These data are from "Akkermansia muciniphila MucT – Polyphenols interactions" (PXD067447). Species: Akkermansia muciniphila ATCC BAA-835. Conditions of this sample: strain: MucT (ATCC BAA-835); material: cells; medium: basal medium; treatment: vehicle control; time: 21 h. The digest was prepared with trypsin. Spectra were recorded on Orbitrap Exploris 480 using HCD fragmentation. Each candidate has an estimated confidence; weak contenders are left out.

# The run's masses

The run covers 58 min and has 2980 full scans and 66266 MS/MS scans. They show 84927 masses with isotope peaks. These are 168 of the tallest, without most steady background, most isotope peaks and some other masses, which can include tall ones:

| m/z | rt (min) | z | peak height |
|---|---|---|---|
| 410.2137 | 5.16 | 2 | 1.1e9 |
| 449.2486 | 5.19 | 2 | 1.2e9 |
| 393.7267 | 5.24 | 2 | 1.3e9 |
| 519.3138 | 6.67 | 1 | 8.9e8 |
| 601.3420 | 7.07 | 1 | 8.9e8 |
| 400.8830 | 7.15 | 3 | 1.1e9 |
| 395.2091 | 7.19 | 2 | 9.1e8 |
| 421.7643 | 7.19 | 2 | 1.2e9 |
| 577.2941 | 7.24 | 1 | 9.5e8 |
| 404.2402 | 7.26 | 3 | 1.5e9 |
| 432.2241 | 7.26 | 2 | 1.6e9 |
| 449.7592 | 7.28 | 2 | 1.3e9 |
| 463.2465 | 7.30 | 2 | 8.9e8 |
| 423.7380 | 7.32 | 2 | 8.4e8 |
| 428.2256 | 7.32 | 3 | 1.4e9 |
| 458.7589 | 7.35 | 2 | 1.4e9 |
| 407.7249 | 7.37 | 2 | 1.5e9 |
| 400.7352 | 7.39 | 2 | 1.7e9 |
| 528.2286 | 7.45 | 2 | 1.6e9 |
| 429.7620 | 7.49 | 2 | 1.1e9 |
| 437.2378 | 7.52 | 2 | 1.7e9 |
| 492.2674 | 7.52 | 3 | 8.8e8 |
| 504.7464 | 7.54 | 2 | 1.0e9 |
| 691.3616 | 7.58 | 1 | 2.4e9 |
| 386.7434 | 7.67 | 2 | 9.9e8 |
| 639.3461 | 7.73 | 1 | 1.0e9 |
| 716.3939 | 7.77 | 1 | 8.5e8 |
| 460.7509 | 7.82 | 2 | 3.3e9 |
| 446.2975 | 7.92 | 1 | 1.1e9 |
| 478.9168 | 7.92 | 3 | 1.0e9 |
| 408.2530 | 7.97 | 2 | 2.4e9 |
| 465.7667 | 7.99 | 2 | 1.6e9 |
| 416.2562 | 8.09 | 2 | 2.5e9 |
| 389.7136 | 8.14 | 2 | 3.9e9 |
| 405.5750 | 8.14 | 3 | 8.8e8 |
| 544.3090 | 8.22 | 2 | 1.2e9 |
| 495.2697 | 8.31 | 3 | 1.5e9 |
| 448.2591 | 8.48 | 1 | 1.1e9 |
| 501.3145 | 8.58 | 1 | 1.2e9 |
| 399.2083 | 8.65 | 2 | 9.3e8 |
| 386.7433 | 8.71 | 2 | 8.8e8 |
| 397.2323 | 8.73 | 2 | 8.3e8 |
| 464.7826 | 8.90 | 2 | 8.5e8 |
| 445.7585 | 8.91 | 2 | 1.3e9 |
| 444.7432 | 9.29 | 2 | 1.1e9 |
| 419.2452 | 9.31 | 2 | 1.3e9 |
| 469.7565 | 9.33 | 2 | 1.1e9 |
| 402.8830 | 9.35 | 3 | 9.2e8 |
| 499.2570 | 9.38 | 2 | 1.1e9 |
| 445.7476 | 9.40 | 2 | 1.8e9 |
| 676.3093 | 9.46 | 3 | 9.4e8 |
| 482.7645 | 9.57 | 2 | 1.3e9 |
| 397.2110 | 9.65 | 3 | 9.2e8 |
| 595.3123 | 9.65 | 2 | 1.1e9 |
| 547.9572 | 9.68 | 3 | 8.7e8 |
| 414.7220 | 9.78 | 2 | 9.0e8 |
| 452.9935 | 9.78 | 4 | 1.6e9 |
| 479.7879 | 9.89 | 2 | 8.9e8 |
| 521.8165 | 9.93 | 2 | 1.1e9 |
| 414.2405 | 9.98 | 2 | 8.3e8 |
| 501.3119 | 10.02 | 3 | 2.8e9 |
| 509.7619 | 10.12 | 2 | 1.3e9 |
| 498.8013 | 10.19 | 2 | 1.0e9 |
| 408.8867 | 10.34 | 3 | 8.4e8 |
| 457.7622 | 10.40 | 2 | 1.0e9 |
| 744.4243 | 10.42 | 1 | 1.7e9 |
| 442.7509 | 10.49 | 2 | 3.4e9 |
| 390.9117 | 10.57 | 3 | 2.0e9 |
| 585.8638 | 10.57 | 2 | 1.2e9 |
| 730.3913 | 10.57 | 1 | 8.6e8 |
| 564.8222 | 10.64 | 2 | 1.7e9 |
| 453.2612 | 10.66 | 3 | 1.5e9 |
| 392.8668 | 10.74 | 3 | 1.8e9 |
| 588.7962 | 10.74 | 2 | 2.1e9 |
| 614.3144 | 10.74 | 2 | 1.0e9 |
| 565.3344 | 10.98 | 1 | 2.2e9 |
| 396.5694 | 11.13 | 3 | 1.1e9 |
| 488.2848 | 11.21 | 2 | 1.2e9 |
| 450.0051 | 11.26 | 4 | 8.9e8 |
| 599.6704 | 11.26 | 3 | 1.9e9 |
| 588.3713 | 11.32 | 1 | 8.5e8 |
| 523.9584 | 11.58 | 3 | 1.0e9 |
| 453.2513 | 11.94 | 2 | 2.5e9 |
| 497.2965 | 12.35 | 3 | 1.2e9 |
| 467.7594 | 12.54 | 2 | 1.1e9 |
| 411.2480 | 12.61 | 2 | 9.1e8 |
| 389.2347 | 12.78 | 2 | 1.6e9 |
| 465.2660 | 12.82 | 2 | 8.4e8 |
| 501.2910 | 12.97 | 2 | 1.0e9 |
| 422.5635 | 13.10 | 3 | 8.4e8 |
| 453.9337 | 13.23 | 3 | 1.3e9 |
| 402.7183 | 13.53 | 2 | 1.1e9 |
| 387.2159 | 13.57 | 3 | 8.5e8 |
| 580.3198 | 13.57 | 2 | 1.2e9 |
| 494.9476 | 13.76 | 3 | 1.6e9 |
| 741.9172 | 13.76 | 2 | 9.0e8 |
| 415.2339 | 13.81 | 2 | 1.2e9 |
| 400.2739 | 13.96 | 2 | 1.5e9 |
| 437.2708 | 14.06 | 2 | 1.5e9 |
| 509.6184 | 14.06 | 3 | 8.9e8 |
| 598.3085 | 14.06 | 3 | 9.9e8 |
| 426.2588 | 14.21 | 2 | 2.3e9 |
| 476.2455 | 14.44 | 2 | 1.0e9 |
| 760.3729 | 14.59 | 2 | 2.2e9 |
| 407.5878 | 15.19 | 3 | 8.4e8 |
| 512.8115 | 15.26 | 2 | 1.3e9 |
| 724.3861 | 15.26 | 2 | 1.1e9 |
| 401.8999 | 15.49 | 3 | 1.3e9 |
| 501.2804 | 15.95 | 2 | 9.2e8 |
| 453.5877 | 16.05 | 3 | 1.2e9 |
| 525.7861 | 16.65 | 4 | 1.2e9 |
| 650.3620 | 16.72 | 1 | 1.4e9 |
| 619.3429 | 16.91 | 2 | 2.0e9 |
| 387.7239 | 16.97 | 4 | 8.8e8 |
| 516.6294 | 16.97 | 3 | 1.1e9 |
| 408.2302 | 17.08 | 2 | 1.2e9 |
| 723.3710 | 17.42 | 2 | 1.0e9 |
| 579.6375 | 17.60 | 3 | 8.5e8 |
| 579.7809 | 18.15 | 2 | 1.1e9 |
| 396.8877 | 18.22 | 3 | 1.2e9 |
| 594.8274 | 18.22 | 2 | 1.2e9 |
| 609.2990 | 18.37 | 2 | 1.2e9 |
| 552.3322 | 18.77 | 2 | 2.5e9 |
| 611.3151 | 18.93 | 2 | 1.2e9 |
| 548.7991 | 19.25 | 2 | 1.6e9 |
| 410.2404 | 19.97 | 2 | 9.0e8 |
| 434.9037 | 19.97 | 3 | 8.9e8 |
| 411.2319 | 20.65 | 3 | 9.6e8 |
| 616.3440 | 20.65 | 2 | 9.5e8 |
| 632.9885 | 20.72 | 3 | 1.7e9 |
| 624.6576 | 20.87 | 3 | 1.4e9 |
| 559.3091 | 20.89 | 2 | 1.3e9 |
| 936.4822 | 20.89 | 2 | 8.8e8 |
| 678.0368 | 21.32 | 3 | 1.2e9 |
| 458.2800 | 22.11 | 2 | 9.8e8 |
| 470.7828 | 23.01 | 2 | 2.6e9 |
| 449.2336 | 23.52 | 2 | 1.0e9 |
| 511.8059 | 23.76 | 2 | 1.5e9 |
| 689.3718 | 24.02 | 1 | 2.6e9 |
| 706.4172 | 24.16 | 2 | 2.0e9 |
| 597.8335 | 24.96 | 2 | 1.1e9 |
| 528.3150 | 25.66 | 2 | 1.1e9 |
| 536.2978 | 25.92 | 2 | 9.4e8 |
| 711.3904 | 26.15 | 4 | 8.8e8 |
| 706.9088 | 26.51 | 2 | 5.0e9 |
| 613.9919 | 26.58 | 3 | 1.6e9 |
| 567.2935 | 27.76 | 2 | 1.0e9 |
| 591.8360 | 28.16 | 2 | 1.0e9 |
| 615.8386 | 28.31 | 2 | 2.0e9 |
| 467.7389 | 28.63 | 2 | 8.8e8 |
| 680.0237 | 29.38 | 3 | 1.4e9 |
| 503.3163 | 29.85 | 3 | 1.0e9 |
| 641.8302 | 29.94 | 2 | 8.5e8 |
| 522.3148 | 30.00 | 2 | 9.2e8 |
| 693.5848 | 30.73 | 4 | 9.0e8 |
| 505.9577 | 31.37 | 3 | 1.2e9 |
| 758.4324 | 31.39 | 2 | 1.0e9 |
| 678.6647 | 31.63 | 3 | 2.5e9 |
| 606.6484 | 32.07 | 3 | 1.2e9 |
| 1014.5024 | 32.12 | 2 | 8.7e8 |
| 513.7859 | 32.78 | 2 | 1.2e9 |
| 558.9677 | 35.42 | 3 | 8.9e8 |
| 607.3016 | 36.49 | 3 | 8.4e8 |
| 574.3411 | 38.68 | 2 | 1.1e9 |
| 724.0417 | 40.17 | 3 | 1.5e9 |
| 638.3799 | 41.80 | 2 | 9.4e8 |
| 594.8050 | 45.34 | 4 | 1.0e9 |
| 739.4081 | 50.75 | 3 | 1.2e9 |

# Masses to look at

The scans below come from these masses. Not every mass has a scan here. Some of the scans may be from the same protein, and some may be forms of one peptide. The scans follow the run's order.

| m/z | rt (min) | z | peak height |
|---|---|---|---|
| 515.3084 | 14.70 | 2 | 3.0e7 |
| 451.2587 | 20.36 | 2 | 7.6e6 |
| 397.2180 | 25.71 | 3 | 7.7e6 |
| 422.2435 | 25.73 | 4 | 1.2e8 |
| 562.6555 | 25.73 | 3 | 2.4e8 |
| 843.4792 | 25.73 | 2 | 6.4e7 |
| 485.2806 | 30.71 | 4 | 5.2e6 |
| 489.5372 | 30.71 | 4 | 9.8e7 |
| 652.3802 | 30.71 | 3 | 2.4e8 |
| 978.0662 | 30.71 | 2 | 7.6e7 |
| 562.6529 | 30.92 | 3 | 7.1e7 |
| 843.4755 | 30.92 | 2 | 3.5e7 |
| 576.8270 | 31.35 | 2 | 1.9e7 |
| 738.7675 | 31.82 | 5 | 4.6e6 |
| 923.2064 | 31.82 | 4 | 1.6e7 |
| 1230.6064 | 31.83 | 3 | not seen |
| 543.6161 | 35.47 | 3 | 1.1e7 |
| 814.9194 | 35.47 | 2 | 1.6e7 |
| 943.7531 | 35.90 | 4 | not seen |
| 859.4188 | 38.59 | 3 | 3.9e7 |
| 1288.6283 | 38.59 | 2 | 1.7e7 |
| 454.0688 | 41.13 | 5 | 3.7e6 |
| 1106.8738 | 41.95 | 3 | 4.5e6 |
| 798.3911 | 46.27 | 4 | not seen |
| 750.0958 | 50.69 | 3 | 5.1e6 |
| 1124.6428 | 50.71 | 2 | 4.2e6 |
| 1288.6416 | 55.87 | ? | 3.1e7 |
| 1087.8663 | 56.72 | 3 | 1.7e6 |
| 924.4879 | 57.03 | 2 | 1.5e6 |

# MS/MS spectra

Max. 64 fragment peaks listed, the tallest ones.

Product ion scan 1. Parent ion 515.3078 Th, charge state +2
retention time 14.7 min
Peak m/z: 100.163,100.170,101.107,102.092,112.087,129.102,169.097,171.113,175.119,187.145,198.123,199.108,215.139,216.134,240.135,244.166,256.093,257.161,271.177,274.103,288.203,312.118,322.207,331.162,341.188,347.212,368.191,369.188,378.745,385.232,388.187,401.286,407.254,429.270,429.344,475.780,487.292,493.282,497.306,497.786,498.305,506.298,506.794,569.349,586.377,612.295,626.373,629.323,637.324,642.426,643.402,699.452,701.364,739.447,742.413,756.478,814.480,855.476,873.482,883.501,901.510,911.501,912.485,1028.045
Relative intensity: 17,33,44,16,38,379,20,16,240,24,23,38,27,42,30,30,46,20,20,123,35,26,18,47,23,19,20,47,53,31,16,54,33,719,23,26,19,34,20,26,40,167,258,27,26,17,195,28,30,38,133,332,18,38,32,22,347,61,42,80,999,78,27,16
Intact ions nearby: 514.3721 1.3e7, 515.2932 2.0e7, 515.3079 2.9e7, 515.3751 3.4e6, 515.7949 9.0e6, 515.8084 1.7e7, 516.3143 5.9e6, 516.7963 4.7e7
Candidates:
#1 KSDGQLILR - 0.99
From: UTP--glucose-1-phosphate uridylyltransferase (Amuc_1741, B2UMK3)
Peak identities: {"101.107": "a1", "112.087": "immonium R-NH3", "175.119": "y1", "198.123": "b2-H2O", "199.108": "b2-NH3", "216.134": "b2", "271.177": "y2-NH3", "288.203": "y2", "331.162": "b3", "388.187": "b4", "401.286": "y3", "506.298": "precursor-H2O^2", "506.794": "precursor-NH3^2", "612.295": "b6-NH3", "629.323": "b6", "642.426": "y5", "699.452": "y6", "742.413": "b7", "814.480": "y7", "883.501": "y8-H2O", "901.510": "y8"}

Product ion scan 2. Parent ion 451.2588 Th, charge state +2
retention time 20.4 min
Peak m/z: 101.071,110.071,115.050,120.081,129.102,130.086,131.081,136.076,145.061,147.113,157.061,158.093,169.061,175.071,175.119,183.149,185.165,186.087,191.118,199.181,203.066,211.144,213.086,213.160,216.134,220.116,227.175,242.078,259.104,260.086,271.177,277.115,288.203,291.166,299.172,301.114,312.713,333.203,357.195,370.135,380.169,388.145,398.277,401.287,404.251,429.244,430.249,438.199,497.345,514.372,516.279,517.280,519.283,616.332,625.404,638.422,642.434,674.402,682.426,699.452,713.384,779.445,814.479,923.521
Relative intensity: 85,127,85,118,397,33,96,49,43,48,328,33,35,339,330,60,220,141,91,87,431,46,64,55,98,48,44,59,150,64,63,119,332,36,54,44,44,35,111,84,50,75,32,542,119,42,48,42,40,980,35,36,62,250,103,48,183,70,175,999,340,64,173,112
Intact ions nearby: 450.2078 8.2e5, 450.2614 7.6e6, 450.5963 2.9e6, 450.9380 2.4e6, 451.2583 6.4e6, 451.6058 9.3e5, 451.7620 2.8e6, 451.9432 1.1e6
Against scan 1, the neutral mass is about 128.10 Da lighter. Shared peaks include that scan's y1, y2, y3, y5, y6 and y7. Moved by the same mass: scan 1's b3 to 203.066 (b2 here), b4 to 260.086 (b3 here).
Candidates:
#1 SDGQLILR - 0.99
From: UTP--glucose-1-phosphate uridylyltransferase (Amuc_1741, B2UMK3)
Peak identities: {"101.071": "immonium Q", "158.093": "y1-NH3", "175.071": "a2", "175.119": "y1", "186.087": "int GQ", "199.181": "int LI-CO", "203.066": "b2", "227.175": "int LI", "242.078": "b3-H2O", "260.086": "b3", "271.177": "y2-NH3", "288.203": "y2", "299.172": "int GQL", "301.114": "int DGQ", "370.135": "b4-H2O", "388.145": "b4", "401.287": "y3", "497.345": "y4-NH3", "514.372": "y4", "625.404": "y5-NH3", "642.434": "y5", "682.426": "y6-NH3", "699.452": "y6", "814.479": "y7"}
Further peaks fit a co-eluting peptide: LVSKPLPPDLGSK (3+), giving y1 147.113, b2 213.160, y3 291.166, y4 404.251, y6 616.332, b6 638.422, y7 713.384, y9 923.521

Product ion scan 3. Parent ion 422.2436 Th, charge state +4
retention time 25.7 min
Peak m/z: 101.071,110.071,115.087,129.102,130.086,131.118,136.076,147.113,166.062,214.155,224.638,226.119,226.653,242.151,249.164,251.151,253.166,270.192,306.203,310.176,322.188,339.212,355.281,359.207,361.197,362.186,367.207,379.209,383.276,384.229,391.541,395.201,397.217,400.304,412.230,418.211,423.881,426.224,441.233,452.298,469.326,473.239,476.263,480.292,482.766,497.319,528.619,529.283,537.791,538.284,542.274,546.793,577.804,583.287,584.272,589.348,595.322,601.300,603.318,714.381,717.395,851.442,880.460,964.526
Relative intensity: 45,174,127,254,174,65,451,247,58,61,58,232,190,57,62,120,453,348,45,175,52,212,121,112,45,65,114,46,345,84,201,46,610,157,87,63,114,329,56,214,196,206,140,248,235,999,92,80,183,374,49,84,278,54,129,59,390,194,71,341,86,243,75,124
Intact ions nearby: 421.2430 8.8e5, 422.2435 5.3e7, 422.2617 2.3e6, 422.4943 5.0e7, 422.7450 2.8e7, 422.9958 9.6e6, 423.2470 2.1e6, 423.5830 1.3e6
Candidates:
#1 LRLNPQIHLQYYK - 0.99
From: Small ribosomal subunit protein bS6 (rpsF, B2UL25)
Peak identities: {"101.071": "immonium Q", "110.071": "immonium H", "129.102": "y1-H2O", "130.086": "y1-NH3", "136.076": "immonium Y", "147.113": "y1", "214.155": "int QI-CO", "226.119": "int PQ", "242.151": "int QI", "249.164": "b4^2", "251.151": "int IH", "253.166": "b2-NH3", "270.192": "b2", "310.176": "y2", "355.281": "a3", "379.209": "int QIH", "383.276": "b3", "397.217": "y9^3", "426.224": "y6^2", "469.326": "a4", "473.239": "y3", "476.263": "int PQIH", "480.292": "b4-NH3", "482.766": "y7^2", "497.319": "b4", "538.284": "y8-NH3^2", "542.274": "int HLQY", "546.793": "y8^2", "583.287": "y4-H2O", "584.272": "y4-NH3", "589.348": "int PQIHL", "595.322": "y9^2", "601.300": "y4", "714.381": "y5", "851.442": "y6", "964.526": "y7"}

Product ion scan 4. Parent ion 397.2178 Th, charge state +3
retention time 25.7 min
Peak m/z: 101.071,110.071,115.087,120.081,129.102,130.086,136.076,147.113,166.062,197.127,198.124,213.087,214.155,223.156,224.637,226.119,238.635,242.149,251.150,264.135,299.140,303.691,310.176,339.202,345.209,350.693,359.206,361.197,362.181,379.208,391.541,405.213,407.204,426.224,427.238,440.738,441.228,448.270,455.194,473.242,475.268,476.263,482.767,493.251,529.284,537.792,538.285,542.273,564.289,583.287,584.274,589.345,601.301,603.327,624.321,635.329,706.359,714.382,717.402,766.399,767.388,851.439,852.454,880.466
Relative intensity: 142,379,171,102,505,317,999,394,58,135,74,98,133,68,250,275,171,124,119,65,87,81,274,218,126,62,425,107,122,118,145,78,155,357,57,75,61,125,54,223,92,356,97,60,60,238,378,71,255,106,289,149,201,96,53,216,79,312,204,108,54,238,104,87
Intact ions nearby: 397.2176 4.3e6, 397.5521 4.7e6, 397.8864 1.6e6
Compared with scan 3, the neutral mass is about 496.31 Da lighter. The two peak together, so the shorter may have broken off the longer in the ion source. Shared peaks include scan 3's y1, y2, y3, y4, y5, y6, y6^2 and y7^2.
Candidates:
#1 PQIHLQYYK - 0.99
From: Small ribosomal subunit protein bS6 (rpsF, B2UL25)
Peak identities: {"101.071": "immonium Q", "110.071": "immonium H", "129.102": "y1-H2O", "130.086": "y1-NH3", "136.076": "immonium Y", "147.113": "y1", "198.124": "a2", "214.155": "int QI-CO", "223.156": "int IH-CO", "226.119": "b2", "238.635": "b4^2", "242.149": "int QI", "251.150": "int IH", "310.176": "y2", "339.202": "b3", "350.693": "b6-NH3^2", "359.206": "b6^2", "379.208": "int QIH", "391.541": "precursor-NH3^3", "405.213": "int LQY", "426.224": "y6^2", "440.738": "b7^2", "448.270": "a4", "455.194": "int QYY", "473.242": "y3", "476.263": "b4", "482.767": "y7^2", "538.285": "y8-NH3^2", "542.273": "int HLQY", "583.287": "y4-H2O", "584.274": "y4-NH3", "589.345": "b5", "601.301": "y4", "714.382": "y5", "717.402": "b6", "851.439": "y6", "880.466": "b7"}

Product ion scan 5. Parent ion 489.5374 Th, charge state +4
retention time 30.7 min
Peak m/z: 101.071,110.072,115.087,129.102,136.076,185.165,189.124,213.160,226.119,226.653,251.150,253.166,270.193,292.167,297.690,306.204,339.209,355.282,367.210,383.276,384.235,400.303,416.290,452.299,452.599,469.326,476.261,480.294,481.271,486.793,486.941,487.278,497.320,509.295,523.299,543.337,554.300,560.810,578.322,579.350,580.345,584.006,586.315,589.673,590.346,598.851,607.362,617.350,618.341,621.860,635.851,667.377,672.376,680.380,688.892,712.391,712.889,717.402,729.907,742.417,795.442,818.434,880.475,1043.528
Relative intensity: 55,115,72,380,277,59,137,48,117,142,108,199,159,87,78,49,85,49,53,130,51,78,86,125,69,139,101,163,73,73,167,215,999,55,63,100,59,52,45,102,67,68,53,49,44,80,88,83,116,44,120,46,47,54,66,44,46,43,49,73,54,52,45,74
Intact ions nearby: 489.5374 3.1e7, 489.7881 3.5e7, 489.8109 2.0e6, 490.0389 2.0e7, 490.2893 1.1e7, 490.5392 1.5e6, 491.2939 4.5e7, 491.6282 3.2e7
Relative to scan 3, this peptide measures about 269.18 Da heavier. Shared peaks include that scan's b2, b3 and b4. Moved by the same mass, divided by the ion's charge: scan 3's y1 to 416.290 (y4 here), y2 to 579.350 (y5 here), y3 to 742.417 (y6 here), y6^2 to 560.810 (y9^2 here), y7^2 to 617.350 (y10^2 here).
Candidates:
#1 LRLNPQIHLQYYKVLG - 0.99
From: Small ribosomal subunit protein bS6 (rpsF, B2UL25)
Peak identities: {"101.071": "immonium Q", "110.072": "immonium H", "136.076": "immonium Y", "185.165": "int VL-CO", "189.124": "y2", "213.160": "int VL", "226.119": "int PQ", "251.150": "int IH", "253.166": "b2-NH3", "270.193": "b2", "292.167": "int YK", "297.690": "b5^2", "355.282": "a3", "383.276": "b3", "384.235": "int RLN", "416.290": "y4", "469.326": "a4", "476.261": "int PQIH", "480.294": "b4-NH3", "486.793": "b8^2", "486.941": "y12^3", "487.278": "y12^3 isotope", "497.320": "b4", "543.337": "b9^2", "554.300": "int YYKV", "560.810": "y9^2", "579.350": "y5", "589.673": "b14^3", "598.851": "b10-NH3^2", "607.362": "b10^2", "617.350": "y10^2", "680.380": "b11-NH3^2", "688.892": "b11^2", "717.402": "int PQIHLQ", "729.907": "y12^2", "742.417": "y6"}

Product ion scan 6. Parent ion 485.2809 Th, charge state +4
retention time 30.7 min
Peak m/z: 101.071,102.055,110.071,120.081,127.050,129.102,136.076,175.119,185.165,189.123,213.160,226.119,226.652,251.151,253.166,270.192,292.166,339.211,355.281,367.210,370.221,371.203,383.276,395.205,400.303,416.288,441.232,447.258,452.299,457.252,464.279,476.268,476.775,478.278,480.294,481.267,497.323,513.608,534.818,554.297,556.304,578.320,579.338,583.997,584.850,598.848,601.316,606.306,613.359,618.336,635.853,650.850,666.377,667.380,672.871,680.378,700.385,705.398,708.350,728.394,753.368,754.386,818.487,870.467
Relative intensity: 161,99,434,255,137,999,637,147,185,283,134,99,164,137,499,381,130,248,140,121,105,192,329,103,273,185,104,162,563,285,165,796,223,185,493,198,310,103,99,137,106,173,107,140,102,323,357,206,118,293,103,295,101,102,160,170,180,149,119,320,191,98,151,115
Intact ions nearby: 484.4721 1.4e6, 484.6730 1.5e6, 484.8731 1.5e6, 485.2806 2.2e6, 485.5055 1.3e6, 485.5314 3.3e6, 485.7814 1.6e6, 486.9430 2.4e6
Candidates:
#1 LRLNPQ(-nh3)IHLQYYKVLG - 0.40
#2 LRLN(-nh3)PQIHLQYYKVLG - 0.35
The peaks do not settle the modification site.
From: Small ribosomal subunit protein bS6 (rpsF, B2UL25), if the peptide is right
Peak identities for the leading candidate: {"101.071": "immonium Q", "110.071": "immonium H", "136.076": "immonium Y", "189.123": "y2", "253.166": "b2-NH3", "270.192": "b2", "355.281": "a3", "383.276": "b3", "416.288": "y4", "478.278": "b8^2", "480.294": "b4-NH3", "481.267": "y12^3", "497.323": "b4", "534.818": "b9^2", "554.297": "int YYKV", "583.997": "b14^3", "598.848": "b10^2", "672.871": "y11^2", "680.378": "b11^2", "705.398": "b6", "818.487": "b7", "870.467": "y7"}

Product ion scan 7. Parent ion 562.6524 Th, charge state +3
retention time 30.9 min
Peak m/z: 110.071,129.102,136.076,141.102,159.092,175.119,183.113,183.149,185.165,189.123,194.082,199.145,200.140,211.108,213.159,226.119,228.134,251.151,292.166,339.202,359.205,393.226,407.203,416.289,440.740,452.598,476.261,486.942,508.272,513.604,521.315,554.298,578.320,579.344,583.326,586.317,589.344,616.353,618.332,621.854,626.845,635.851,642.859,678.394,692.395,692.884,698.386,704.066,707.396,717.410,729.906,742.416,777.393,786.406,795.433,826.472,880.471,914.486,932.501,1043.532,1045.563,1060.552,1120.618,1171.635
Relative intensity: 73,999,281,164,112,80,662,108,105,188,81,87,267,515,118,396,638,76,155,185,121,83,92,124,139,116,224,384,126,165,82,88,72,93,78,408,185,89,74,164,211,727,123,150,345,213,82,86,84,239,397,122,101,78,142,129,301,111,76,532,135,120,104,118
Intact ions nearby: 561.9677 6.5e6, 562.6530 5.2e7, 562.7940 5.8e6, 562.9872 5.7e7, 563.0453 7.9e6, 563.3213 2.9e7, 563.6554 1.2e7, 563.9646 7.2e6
Relative to scan 5, this peptide measures about 269.19 Da lighter. Recurring here: that scan's y2, y4, y5, y6, y12^2 and y12^3. Moved by the same mass, divided by the ion's charge: scan 5's b4 to 228.134 (b2 here), b11^2 to 554.298 (b9^2 here).
Candidates:
#1 LNPQIHLQYYKVLG - 0.90
From: Small ribosomal subunit protein bS6 (rpsF, B2UL25)
Peak identities: {"110.071": "immonium H", "136.076": "immonium Y", "189.123": "y2", "200.140": "a2", "211.108": "b2-NH3", "228.134": "b2", "339.202": "int PQI", "416.289": "y4", "476.261": "int PQIH", "486.942": "y12^3", "554.298": "b9^2", "579.344": "y5", "589.344": "int PQIHL", "729.906": "y12^2", "742.416": "y6", "1120.618": "y9"}

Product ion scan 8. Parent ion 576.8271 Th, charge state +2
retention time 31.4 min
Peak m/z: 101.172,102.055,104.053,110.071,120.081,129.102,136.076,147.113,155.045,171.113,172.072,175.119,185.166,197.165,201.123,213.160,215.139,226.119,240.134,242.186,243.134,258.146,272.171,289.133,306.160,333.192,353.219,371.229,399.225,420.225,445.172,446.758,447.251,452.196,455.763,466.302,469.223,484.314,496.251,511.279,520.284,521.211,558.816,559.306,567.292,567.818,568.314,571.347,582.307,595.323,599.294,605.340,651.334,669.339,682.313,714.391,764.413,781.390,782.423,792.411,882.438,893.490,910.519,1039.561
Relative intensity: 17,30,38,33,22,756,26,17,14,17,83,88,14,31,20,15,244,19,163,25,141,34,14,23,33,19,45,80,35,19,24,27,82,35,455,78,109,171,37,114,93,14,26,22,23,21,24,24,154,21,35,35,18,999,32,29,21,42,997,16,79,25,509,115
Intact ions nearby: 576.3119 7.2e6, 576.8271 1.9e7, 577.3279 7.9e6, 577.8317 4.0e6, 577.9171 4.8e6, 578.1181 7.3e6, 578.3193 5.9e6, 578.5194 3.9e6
Candidates: unknown

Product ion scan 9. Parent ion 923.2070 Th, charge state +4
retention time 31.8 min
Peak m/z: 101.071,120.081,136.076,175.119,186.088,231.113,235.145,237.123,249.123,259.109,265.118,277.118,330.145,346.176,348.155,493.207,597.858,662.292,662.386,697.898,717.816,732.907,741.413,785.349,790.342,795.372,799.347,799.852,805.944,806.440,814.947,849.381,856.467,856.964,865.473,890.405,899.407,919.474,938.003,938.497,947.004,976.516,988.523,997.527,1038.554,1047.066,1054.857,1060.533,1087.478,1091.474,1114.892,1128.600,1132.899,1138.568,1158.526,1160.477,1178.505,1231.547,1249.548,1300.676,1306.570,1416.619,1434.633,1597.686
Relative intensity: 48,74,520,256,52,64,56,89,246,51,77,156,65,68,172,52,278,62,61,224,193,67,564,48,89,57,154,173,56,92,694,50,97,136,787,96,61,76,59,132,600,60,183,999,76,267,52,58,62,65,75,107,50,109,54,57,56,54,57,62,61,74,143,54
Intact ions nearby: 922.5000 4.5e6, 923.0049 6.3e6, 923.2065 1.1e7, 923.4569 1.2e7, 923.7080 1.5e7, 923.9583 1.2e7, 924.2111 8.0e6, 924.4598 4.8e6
Candidates:
#1 EFAYESNHLSAGQYVTYTFSAEPSAIRPIRER - 0.99
From: Small ribosomal subunit protein bS6 (rpsF, B2UL25)
Peak identities: {"101.071": "immonium Q", "120.081": "immonium F", "136.076": "immonium Y", "175.119": "y1", "186.088": "int GQ", "237.123": "int TY-CO", "249.123": "a2", "259.109": "b2-H2O", "265.118": "int TY", "277.118": "b2", "330.145": "b3-H2O", "348.155": "b3", "493.207": "b4-H2O", "597.858": "y10^2", "662.386": "y11^2", "697.898": "y12^2", "717.816": "b13^2", "732.907": "y13-NH3^2", "741.413": "y13^2", "790.342": "b14-H2O^2", "799.347": "b14^2", "799.852": "b14^2 isotope", "805.944": "y14-H2O^2", "806.440": "y14-NH3^2", "814.947": "y14^2", "856.467": "y15-H2O^2", "856.964": "y15-NH3^2", "865.473": "y15^2", "890.405": "b16-H2O^2", "899.407": "b16^2", "938.003": "y16-H2O^2", "938.497": "y16-NH3^2", "947.004": "y16^2", "997.527": "y17^2", "1038.554": "y18-NH3^2", "1047.066": "y18^2", "1060.533": "y28^3", "1091.474": "b9", "1114.892": "y29^3", "1128.600": "y19^2", "1138.568": "y30^3", "1178.505": "b10", "1231.547": "b11-H2O", "1249.548": "b11", "1306.570": "b12", "1416.619": "b13-H2O", "1434.633": "b13", "1597.686": "b14"}

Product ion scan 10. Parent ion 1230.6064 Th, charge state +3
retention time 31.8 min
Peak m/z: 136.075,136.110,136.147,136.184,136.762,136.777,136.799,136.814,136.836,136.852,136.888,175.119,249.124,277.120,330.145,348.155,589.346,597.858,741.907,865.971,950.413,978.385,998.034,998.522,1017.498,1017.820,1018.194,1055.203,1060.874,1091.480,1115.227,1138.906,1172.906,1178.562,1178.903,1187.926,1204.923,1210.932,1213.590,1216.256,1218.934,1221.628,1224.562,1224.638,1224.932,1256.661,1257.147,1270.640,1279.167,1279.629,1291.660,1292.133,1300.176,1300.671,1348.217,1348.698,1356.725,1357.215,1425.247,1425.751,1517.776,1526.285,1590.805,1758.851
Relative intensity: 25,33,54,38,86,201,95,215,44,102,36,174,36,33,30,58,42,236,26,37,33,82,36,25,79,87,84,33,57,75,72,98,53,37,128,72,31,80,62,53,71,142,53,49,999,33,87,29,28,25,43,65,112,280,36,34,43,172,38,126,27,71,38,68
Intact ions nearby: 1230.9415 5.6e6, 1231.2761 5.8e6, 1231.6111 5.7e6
Same neutral mass as scan 9, at another charge and at about the same time. Shared peaks include scan 9's b2, b3, b9, y1 and y10^2.
Candidates:
#1 EFAYESNHLSAGQYVTYTFSAEPSAIRPIRER - 0.90
From: Small ribosomal subunit protein bS6 (rpsF, B2UL25)
Peak identities: {"136.075": "immonium Y", "175.119": "y1", "249.124": "a2", "277.120": "b2", "330.145": "b3-H2O", "348.155": "b3", "589.346": "y10-NH3^2", "597.858": "y10^2", "978.385": "b8", "1091.480": "b9", "1224.932": "precursor-NH3^3", "1256.661": "y22^2", "1291.660": "y23-NH3^2", "1300.176": "y23^2", "1300.671": "y23^2 isotope", "1348.217": "y24-NH3^2", "1356.725": "y24^2", "1425.247": "y25^2"}

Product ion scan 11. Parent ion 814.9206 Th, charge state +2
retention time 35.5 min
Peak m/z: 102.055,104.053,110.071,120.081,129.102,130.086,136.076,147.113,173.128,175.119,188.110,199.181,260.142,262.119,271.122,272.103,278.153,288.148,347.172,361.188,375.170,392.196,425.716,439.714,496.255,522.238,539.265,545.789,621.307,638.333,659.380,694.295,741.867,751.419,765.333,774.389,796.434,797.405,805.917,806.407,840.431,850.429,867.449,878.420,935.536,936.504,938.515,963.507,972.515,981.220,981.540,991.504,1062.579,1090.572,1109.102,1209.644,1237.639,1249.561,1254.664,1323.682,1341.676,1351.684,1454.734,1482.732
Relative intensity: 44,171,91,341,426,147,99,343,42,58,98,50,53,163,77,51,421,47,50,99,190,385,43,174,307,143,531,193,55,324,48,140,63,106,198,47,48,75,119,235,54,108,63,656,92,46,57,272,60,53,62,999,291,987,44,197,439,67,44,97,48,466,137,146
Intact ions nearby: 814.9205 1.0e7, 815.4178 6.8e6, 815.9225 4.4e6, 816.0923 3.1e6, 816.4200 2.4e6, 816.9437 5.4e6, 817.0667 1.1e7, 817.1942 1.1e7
Candidates:
#1 MRNYEALIVFNMK - 0.99
From: Small ribosomal subunit protein bS6 (rpsF, B2UL25)
Peak identities: {"102.055": "immonium E", "104.053": "immonium M", "120.081": "immonium F", "129.102": "y1-H2O", "130.086": "y1-NH3", "136.076": "immonium Y", "147.113": "y1", "260.142": "y2-H2O", "262.119": "int FN", "271.122": "b2-NH3", "278.153": "y2", "288.148": "b2", "361.188": "int VFN", "375.170": "y3-NH3", "392.196": "y3", "439.714": "b7^2", "496.255": "b8^2", "522.238": "y4-NH3", "539.265": "y4", "545.789": "b9^2", "621.307": "y5-NH3", "638.333": "y5", "694.295": "b5", "741.867": "b12^2", "751.419": "y6", "765.333": "b6", "805.917": "precursor-H2O^2", "806.407": "precursor-NH3^2", "850.429": "a7", "878.420": "b7", "935.536": "y8", "963.507": "a8", "991.504": "b8", "1062.579": "a9", "1090.572": "b9", "1209.644": "y10-H2O", "1237.639": "b10", "1323.682": "y11-H2O", "1341.676": "y11", "1351.684": "b11", "1454.734": "a12", "1482.732": "b12"}

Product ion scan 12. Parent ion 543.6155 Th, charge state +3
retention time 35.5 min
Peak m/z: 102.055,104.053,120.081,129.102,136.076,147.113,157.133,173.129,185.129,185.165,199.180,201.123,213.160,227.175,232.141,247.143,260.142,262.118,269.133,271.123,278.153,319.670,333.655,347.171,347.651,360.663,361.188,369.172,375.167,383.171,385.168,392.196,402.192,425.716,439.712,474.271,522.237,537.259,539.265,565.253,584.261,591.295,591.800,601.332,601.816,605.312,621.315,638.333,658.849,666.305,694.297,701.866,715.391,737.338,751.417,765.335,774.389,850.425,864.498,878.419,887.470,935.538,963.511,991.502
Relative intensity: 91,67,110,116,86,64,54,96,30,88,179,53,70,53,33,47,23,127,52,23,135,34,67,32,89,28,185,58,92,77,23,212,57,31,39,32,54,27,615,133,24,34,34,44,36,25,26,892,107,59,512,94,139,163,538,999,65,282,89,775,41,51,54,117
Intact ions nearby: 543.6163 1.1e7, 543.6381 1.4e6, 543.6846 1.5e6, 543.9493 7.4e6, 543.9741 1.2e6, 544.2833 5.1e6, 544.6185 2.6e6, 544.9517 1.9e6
The same neutral mass as scan 11, at another charge and at about the same time. The peaks in common include that scan's b8, y1, y2, y3, y4, y5, y6 and y8.
Candidates:
#1 MRNYEALIVFNMK - 0.99
From: Small ribosomal subunit protein bS6 (rpsF, B2UL25)
Peak identities: {"102.055": "immonium E", "104.053": "immonium M", "120.081": "immonium F", "129.102": "y1-H2O", "136.076": "immonium Y", "147.113": "y1", "157.133": "int AL-CO", "185.129": "int AL", "185.165": "int IV-CO", "199.180": "int LI-CO", "213.160": "int IV", "227.175": "int LI", "247.143": "int VF", "260.142": "y2-H2O", "262.118": "int FN", "271.123": "b2-NH3", "278.153": "y2", "319.670": "y5^2", "347.651": "b5^2", "361.188": "int VFN", "375.167": "y3-NH3", "383.171": "b6^2", "385.168": "b3-NH3", "392.196": "y3", "402.192": "b3", "439.712": "b7^2", "474.271": "int IVFN", "522.237": "y4-NH3", "537.259": "a4", "539.265": "y4", "565.253": "b4", "638.333": "y5", "666.305": "a5", "694.297": "b5", "737.338": "a6", "751.417": "y6", "765.335": "b6", "850.425": "a7", "864.498": "y7", "878.419": "b7", "935.538": "y8", "963.511": "a8", "991.502": "b8"}

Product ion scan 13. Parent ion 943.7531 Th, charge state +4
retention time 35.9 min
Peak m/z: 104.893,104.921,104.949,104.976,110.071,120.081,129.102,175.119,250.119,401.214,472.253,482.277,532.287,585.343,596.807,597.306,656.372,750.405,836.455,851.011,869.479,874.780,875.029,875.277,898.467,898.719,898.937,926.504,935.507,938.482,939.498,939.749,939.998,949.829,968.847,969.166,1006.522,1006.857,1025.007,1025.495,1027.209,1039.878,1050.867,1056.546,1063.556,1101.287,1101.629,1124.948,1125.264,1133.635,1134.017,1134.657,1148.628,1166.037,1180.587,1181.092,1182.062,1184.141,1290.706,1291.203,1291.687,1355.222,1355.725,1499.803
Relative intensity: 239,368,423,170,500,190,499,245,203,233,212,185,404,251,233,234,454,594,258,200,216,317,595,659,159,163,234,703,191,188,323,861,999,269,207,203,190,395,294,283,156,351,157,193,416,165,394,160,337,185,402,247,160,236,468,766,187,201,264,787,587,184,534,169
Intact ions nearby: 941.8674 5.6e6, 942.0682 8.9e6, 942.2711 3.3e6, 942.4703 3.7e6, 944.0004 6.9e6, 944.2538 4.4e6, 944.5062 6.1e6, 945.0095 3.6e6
Candidates:
#1 SRFFPVKTTSDLFLLRSDAIAVDEHGNVALAPER - 0.90
From: UTP--glucose-1-phosphate uridylyltransferase (Amuc_1741, B2UMK3)
Peak identities: {"110.071": "immonium H", "120.081": "immonium F", "175.119": "y1", "401.214": "y3", "472.253": "y4", "482.277": "b8^2", "532.287": "y10^2", "585.343": "y5", "596.807": "y11^2", "597.306": "y11^2 isotope", "656.372": "y6", "869.479": "y8", "926.504": "y9", "939.498": "precursor-NH3^4", "939.749": "precursor-NH3^4 isotope", "939.998": "precursor-NH3^4 2nd isotope", "1006.522": "b27^3", "1006.857": "b27^3 isotope", "1063.556": "y10", "1290.706": "b23^2", "1291.203": "b23^2 isotope", "1355.222": "b24^2", "1355.725": "b24^2 isotope"}

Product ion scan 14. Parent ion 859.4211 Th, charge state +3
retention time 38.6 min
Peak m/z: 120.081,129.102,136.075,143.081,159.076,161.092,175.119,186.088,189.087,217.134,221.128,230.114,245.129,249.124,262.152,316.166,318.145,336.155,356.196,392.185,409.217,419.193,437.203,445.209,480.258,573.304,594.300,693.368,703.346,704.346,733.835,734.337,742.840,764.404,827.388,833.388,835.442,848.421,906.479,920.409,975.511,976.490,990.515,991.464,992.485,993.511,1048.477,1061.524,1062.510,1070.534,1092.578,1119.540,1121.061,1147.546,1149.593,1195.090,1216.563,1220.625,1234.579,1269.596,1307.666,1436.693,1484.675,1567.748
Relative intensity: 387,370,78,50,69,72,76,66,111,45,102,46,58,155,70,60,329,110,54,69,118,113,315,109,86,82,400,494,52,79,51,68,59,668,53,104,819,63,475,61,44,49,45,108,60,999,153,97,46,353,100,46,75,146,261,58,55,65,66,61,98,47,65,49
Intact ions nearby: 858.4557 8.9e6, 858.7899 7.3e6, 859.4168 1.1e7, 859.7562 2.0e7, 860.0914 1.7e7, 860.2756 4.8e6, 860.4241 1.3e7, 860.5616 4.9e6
Candidates:
#1 STFTPFAEKMESAGVSAAAVNAFSR - 0.99
From: UTP--glucose-1-phosphate uridylyltransferase (Amuc_1741, B2UMK3)
Peak identities: {"120.081": "immonium F", "143.081": "int AA", "159.076": "int SA", "161.092": "a2", "175.119": "y1", "186.088": "int NA", "189.087": "b2", "217.134": "int PF-CO", "221.128": "int TF-CO", "230.114": "int SAA", "245.129": "int PF", "249.124": "int TF", "262.152": "y2", "316.166": "int PFA", "318.145": "b3-H2O", "336.155": "b3", "409.217": "y3", "419.193": "b4-H2O", "437.203": "b4", "445.209": "int PFAE", "480.258": "y4", "573.304": "int PFAEK", "594.300": "y5", "693.368": "y6", "704.346": "int PFAEKM", "733.835": "b14-H2O^2", "734.337": "b14-H2O^2 isotope", "742.840": "b14^2", "764.404": "y7", "835.442": "y8", "848.421": "y17^2", "906.479": "y9", "975.511": "y10-H2O", "976.490": "y10-NH3", "993.511": "y10", "1061.524": "y21-H2O^2", "1070.534": "y21^2", "1092.578": "y11", "1121.061": "y22^2", "1149.593": "y12", "1220.625": "y13", "1269.596": "b11", "1307.666": "y14", "1484.675": "b14", "1567.748": "y16"}

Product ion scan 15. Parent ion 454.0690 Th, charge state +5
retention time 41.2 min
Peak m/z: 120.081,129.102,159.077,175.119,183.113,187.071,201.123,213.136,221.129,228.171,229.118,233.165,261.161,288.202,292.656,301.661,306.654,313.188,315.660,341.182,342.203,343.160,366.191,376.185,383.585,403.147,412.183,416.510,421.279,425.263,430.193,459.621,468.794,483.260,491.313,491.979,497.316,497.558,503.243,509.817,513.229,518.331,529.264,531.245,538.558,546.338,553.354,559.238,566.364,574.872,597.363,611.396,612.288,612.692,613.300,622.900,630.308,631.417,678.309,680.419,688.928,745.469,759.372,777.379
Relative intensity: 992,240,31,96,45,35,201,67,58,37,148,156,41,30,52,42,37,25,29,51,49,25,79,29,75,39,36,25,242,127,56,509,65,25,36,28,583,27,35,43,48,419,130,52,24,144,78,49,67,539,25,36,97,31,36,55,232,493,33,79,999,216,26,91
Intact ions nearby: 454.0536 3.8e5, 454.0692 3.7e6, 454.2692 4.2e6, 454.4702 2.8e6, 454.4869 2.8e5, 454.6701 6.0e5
Candidates:
#1 VKGEDTFLDLIVRQVKHLR - 0.99
From: UTP--glucose-1-phosphate uridylyltransferase (Amuc_1741, B2UMK3)
Peak identities: {"120.081": "immonium F", "159.077": "int GE-CO", "175.119": "y1", "187.071": "int GE", "201.123": "int LD-CO", "213.136": "y3^2", "228.171": "b2", "229.118": "int LD", "233.165": "int FL-CO", "261.161": "int FL", "288.202": "y2", "306.654": "b6-H2O^2", "315.660": "b6^2", "342.203": "int LDL", "376.185": "int FLD", "383.585": "y9^3", "403.147": "int GEDT", "421.279": "y10^3", "425.263": "y3", "430.193": "int KGED", "459.621": "y11^3", "468.794": "y7^2", "497.316": "y12^3", "503.243": "b9^2", "509.817": "y8-NH3^2", "518.331": "y8^2", "529.264": "b5", "546.338": "y13^3", "553.354": "y4", "566.364": "y9-NH3^2", "574.872": "y9^2", "622.900": "y10-NH3^2", "630.308": "b6", "631.417": "y10^2", "680.419": "y11-NH3^2", "688.928": "y11^2", "745.469": "y12^2", "759.372": "b7-H2O", "777.379": "b7"}

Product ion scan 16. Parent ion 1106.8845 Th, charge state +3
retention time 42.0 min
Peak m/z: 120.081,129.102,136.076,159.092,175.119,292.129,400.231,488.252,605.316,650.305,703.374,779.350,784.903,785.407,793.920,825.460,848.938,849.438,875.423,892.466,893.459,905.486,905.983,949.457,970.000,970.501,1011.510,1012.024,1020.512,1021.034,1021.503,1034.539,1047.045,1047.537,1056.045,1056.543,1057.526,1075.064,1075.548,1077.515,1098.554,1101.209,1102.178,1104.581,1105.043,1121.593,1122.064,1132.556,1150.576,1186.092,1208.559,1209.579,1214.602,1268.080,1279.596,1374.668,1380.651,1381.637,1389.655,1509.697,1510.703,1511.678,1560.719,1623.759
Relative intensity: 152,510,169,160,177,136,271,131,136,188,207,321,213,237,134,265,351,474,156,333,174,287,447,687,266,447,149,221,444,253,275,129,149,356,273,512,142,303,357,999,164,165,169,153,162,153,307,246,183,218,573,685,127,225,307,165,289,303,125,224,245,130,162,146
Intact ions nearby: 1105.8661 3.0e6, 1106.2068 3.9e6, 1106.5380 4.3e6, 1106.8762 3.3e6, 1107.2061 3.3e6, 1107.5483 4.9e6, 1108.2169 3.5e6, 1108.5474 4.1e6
Candidates:
#1 KTLNPRDPESAPVYQLETAMGAGIECFPGAR - 0.99
From: UTP--glucose-1-phosphate uridylyltransferase (Amuc_1741, B2UMK3)
Peak identities: {"120.081": "immonium F", "136.076": "immonium Y", "175.119": "y1", "292.129": "int YQ", "400.231": "y4", "488.252": "int PVYQ", "605.316": "b11^2", "650.305": "y6", "703.374": "b13^2", "779.350": "y7", "784.903": "b14^2", "785.407": "b14^2 isotope", "825.460": "b7", "848.938": "b15^2", "849.438": "b15^2 isotope", "875.423": "y8-NH3", "905.486": "b16^2", "905.983": "b16^2 isotope", "949.457": "y9", "970.000": "b17^2", "970.501": "b17^2 isotope", "1011.510": "b18-H2O^2", "1012.024": "b18-NH3^2", "1034.539": "b9-NH3", "1047.045": "b19-H2O^2", "1047.537": "b19-NH3^2", "1056.045": "b19^2", "1056.543": "b19^2 isotope", "1077.515": "y11", "1101.209": "precursor-NH3^3", "1208.559": "y12", "1279.596": "y13", "1380.651": "y14", "1509.697": "y15", "1510.703": "y15 isotope"}

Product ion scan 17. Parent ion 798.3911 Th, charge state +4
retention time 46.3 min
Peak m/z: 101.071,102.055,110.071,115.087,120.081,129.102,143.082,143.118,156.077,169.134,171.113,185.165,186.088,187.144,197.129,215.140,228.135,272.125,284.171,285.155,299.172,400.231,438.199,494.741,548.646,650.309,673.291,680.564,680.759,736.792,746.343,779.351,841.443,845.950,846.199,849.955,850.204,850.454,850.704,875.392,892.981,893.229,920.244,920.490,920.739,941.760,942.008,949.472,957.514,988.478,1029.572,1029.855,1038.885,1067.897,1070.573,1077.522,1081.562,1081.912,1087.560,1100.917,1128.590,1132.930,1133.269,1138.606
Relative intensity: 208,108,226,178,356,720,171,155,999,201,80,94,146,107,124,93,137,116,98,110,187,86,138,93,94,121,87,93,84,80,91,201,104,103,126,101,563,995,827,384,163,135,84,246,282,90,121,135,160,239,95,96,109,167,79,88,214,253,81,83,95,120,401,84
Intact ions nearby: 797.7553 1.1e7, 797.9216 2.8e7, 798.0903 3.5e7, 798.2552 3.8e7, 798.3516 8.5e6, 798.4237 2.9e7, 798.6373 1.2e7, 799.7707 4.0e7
Relative to scan 16, the neutral mass is about 128.10 Da lighter. The peaks in common include that scan's y4, y6, y7 and y11. Moved by the same mass, divided by the ion's charge: that scan's b16^2 to 841.443 (b15^2 here).
Candidates:
#1 TLNPRDPESAPVYQLETAMGAGIECFPGAR - 0.60
From: UTP--glucose-1-phosphate uridylyltransferase (Amuc_1741, B2UMK3), if the peptide is right
Peak identities: {"101.071": "immonium Q", "102.055": "immonium E", "120.081": "immonium F", "187.144": "a2", "197.129": "b2-H2O", "215.140": "b2", "400.231": "y4", "650.309": "y6", "746.343": "y15-H2O^2", "779.351": "y7", "841.443": "b15^2", "1077.522": "y11"}

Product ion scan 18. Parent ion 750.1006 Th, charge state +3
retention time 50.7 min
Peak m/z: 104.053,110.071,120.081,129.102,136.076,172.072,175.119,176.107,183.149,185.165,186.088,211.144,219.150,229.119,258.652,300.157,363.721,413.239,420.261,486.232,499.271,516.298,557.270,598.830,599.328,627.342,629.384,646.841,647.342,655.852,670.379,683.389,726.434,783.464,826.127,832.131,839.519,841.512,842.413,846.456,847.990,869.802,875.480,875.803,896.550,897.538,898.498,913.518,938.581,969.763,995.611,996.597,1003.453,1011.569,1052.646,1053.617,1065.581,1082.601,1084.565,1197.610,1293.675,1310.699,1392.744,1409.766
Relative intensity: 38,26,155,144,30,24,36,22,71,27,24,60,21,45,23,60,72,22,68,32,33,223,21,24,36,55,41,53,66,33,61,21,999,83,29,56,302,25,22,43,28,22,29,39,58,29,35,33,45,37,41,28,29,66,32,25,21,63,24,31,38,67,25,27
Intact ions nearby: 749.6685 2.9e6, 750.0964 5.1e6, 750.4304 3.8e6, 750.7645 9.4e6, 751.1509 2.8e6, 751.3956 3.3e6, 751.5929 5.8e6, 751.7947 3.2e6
Candidates:
#1 LDALKEILDANGGVLPLPMIR - 0.99
From: UTP--glucose-1-phosphate uridylyltransferase (Amuc_1741, B2UMK3)
Peak identities: {"104.053": "immonium M", "172.072": "int NG", "175.119": "y1", "183.149": "int LP-CO", "186.088": "int AN", "211.144": "int LP", "229.119": "b2", "258.652": "y4^2", "300.157": "b3", "363.721": "y6^2", "413.239": "b4", "420.261": "y7^2", "499.271": "y4-NH3", "516.298": "y4", "598.830": "b11^2", "627.342": "b12^2", "629.384": "y5", "646.841": "b13-H2O^2", "647.342": "b13-NH3^2", "655.852": "b13^2", "670.379": "b6", "726.434": "y6", "783.464": "b7", "839.519": "y7", "896.550": "b8", "938.581": "y8", "995.611": "y9", "1011.569": "b9", "1065.581": "b10-NH3", "1082.601": "b10", "1293.675": "b13-NH3", "1310.699": "b13", "1392.744": "b14-NH3", "1409.766": "b14"}

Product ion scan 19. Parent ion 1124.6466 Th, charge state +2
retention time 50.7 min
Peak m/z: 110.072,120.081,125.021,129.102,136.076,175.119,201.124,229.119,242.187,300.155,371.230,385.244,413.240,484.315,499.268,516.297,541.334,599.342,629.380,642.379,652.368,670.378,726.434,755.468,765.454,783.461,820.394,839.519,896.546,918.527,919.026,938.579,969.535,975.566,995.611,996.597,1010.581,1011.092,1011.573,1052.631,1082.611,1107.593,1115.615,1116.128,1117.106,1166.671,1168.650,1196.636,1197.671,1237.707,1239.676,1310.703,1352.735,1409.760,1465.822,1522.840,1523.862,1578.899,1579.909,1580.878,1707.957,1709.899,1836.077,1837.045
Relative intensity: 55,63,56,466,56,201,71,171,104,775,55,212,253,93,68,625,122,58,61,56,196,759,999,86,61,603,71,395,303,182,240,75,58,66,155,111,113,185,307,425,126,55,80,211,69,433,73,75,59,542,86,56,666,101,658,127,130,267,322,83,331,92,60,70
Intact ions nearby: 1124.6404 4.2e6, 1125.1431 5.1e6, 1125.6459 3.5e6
The same neutral mass as scan 18, at another charge and at about the same time. Recurring here: that scan's b14, y1, y4, y5, y6, y7, y8 and y9.
Candidates:
#1 LDALKEILDANGGVLPLPMIR - 0.99
From: UTP--glucose-1-phosphate uridylyltransferase (Amuc_1741, B2UMK3)
Peak identities: {"175.119": "y1", "201.124": "a2", "229.119": "b2", "242.187": "int LK", "300.155": "b3", "371.230": "int LKE", "385.244": "a4", "413.240": "b4", "484.315": "int LKEI", "499.268": "y4-NH3", "516.297": "y4", "541.334": "b5", "629.380": "y5", "642.379": "a6", "652.368": "b6-H2O", "670.378": "b6", "726.434": "y6", "755.468": "a7", "765.454": "b7-H2O", "783.461": "b7", "839.519": "y7", "896.546": "b8", "918.527": "y17^2", "919.026": "y17^2 isotope", "938.579": "y8", "995.611": "y9", "1010.581": "y19^2", "1011.573": "b9", "1052.631": "y10", "1082.611": "b10", "1116.128": "precursor-NH3^2", "1166.671": "y11", "1237.707": "y12", "1310.703": "b13", "1352.735": "y13", "1409.760": "b14", "1465.822": "y14", "1522.840": "b15", "1578.899": "y15", "1579.909": "y15 isotope", "1707.957": "y16"}

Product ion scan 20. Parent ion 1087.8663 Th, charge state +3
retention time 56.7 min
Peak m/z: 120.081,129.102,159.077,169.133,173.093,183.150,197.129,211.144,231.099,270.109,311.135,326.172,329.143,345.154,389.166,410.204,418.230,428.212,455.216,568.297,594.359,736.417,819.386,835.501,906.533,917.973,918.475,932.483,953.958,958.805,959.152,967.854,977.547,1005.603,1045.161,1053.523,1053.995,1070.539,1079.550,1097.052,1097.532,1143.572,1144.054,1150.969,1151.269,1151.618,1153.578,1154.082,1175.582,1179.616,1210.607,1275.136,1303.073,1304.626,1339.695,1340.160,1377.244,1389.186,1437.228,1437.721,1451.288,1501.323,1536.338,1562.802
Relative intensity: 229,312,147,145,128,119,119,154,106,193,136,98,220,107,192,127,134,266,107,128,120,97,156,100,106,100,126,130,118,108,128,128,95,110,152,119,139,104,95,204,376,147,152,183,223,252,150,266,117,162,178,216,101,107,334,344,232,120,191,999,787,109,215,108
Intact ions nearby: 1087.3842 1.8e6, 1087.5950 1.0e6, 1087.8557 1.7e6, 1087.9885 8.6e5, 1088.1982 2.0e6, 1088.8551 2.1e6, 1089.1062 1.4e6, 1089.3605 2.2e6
Candidates:
#1 GTETPVEELISTVAAAMKEEGADITATENAGR - 0.90
From: Small ribosomal subunit protein bS6 (rpsF, B2UL25)
Peak identities: {"159.077": "b2", "270.109": "b3-H2O", "389.166": "b4", "410.204": "y8^2", "819.386": "y8", "932.483": "y9", "1053.523": "y21^2", "1097.052": "y22^2", "1153.578": "y23^2", "1154.082": "y23^2 isotope", "1175.582": "y12", "1304.626": "y13", "1437.228": "y28^2"}

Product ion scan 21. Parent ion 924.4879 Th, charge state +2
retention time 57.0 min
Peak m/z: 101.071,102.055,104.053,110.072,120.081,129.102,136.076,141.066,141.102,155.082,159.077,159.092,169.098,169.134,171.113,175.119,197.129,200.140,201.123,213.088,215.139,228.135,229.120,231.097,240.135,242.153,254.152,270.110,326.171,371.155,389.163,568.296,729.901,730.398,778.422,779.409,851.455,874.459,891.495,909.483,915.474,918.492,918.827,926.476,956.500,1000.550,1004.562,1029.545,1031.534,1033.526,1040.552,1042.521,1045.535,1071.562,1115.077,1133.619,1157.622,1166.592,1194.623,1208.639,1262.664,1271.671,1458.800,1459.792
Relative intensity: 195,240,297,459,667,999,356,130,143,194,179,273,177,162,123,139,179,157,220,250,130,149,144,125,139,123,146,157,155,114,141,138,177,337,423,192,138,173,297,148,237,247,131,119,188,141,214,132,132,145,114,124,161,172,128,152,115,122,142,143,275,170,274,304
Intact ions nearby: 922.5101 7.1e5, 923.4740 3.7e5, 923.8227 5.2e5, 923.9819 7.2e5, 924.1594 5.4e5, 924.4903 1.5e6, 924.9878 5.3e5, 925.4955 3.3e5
Candidates:
#1 GTETPVEELISTVAAAMK as its M+1 isotope - 0.90
From: Small ribosomal subunit protein bS6 (rpsF, B2UL25)
Peak identities: {"102.055": "immonium E", "104.053": "immonium M", "129.102": "y1-H2O", "141.066": "b2-H2O", "159.077": "b2", "270.110": "b3-H2O", "326.171": "int PVE", "371.155": "b4-H2O", "389.163": "b4", "568.296": "int PVEEL", "729.901": "y14^2", "730.398": "y14^2 isotope", "778.422": "y8", "874.459": "y9-NH3", "891.495": "y9", "915.474": "precursor-NH3^2", "1004.562": "y10", "1133.619": "y11", "1262.664": "y12", "1458.800": "y14", "1459.792": "y14 isotope"}

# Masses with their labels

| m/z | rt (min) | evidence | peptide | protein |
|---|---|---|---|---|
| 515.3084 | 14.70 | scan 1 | KSDGQLILR | UTP--glucose-1-phosphate uridylyltransferase (B2UMK3) |
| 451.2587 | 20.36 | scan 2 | SDGQLILR | UTP--glucose-1-phosphate uridylyltransferase (B2UMK3) |
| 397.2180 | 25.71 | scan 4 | PQIHLQYYK | rpsF |
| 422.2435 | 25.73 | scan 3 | LRLNPQIHLQYYK | rpsF |
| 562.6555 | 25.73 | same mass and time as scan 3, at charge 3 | LRLNPQIHLQYYK | rpsF |
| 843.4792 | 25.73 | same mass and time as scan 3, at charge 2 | LRLNPQIHLQYYK | rpsF |
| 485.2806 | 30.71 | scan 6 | LRLNPQ(-nh3)IHLQYYKVLG (only a guess) | rpsF, if the peptide is right |
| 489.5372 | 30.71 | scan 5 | LRLNPQIHLQYYKVLG | rpsF |
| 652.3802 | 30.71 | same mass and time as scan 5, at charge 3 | LRLNPQIHLQYYKVLG | rpsF |
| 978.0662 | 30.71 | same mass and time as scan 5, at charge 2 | LRLNPQIHLQYYKVLG | rpsF |
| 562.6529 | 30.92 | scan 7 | LNPQIHLQYYKVLG | rpsF |
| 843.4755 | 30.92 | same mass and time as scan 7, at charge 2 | LNPQIHLQYYKVLG | rpsF |
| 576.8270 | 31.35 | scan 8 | unassigned | - |
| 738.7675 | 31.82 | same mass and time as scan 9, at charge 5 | EFAYESNHLSAGQYVTYTFSAEPSAIRPIRER | rpsF |
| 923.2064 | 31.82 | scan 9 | EFAYESNHLSAGQYVTYTFSAEPSAIRPIRER | rpsF |
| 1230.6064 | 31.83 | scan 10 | EFAYESNHLSAGQYVTYTFSAEPSAIRPIRER | rpsF |
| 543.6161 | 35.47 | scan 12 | MRNYEALIVFNMK | rpsF |
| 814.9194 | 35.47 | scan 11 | MRNYEALIVFNMK | rpsF |
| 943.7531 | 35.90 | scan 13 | SRFFPVKTTSDLFLLRSDAIAVDEHGNVALAPER | UTP--glucose-1-phosphate uridylyltransferase (B2UMK3) |
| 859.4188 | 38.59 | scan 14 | STFTPFAEKMESAGVSAAAVNAFSR | UTP--glucose-1-phosphate uridylyltransferase (B2UMK3) |
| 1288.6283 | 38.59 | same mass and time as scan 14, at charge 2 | STFTPFAEKMESAGVSAAAVNAFSR | UTP--glucose-1-phosphate uridylyltransferase (B2UMK3) |
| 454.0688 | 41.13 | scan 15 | VKGEDTFLDLIVRQVKHLR | UTP--glucose-1-phosphate uridylyltransferase (B2UMK3) |
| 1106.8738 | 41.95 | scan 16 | KTLNPRDPESAPVYQLETAMGAGIECFPGAR | UTP--glucose-1-phosphate uridylyltransferase (B2UMK3) |
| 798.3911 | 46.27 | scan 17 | TLNPRDPESAPVYQLETAMGAGIECFPGAR (uncertain) | UTP--glucose-1-phosphate uridylyltransferase (B2UMK3), if the peptide is right |
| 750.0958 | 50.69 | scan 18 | LDALKEILDANGGVLPLPMIR | UTP--glucose-1-phosphate uridylyltransferase (B2UMK3) |
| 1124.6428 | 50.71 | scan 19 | LDALKEILDANGGVLPLPMIR | UTP--glucose-1-phosphate uridylyltransferase (B2UMK3) |
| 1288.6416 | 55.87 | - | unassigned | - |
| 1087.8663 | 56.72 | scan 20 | GTETPVEELISTVAAAMKEEGADITATENAGR | rpsF |
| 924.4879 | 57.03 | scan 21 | GTETPVEELISTVAAAMK as its M+1 isotope | rpsF |

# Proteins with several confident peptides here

- Scans 1, 2, 13, 14, 15, 16, 18 and 19: 7 peptides of UTP--glucose-1-phosphate uridylyltransferase (Amuc_1741, B2UMK3). These scans cover residues 2-26, 95-113, 257-265, 296-316, 319-349 and 356-389 of its 461 residues. Scan 17 may belong here too.
- Scans 3, 4, 5, 7, 9, 10, 11, 12, 20 and 21: 8 peptides of Small ribosomal subunit protein bS6 (rpsF, B2UL25). These scans cover residues 1-45 and 47-94 of its 94 residues. Scan 6 may belong here too.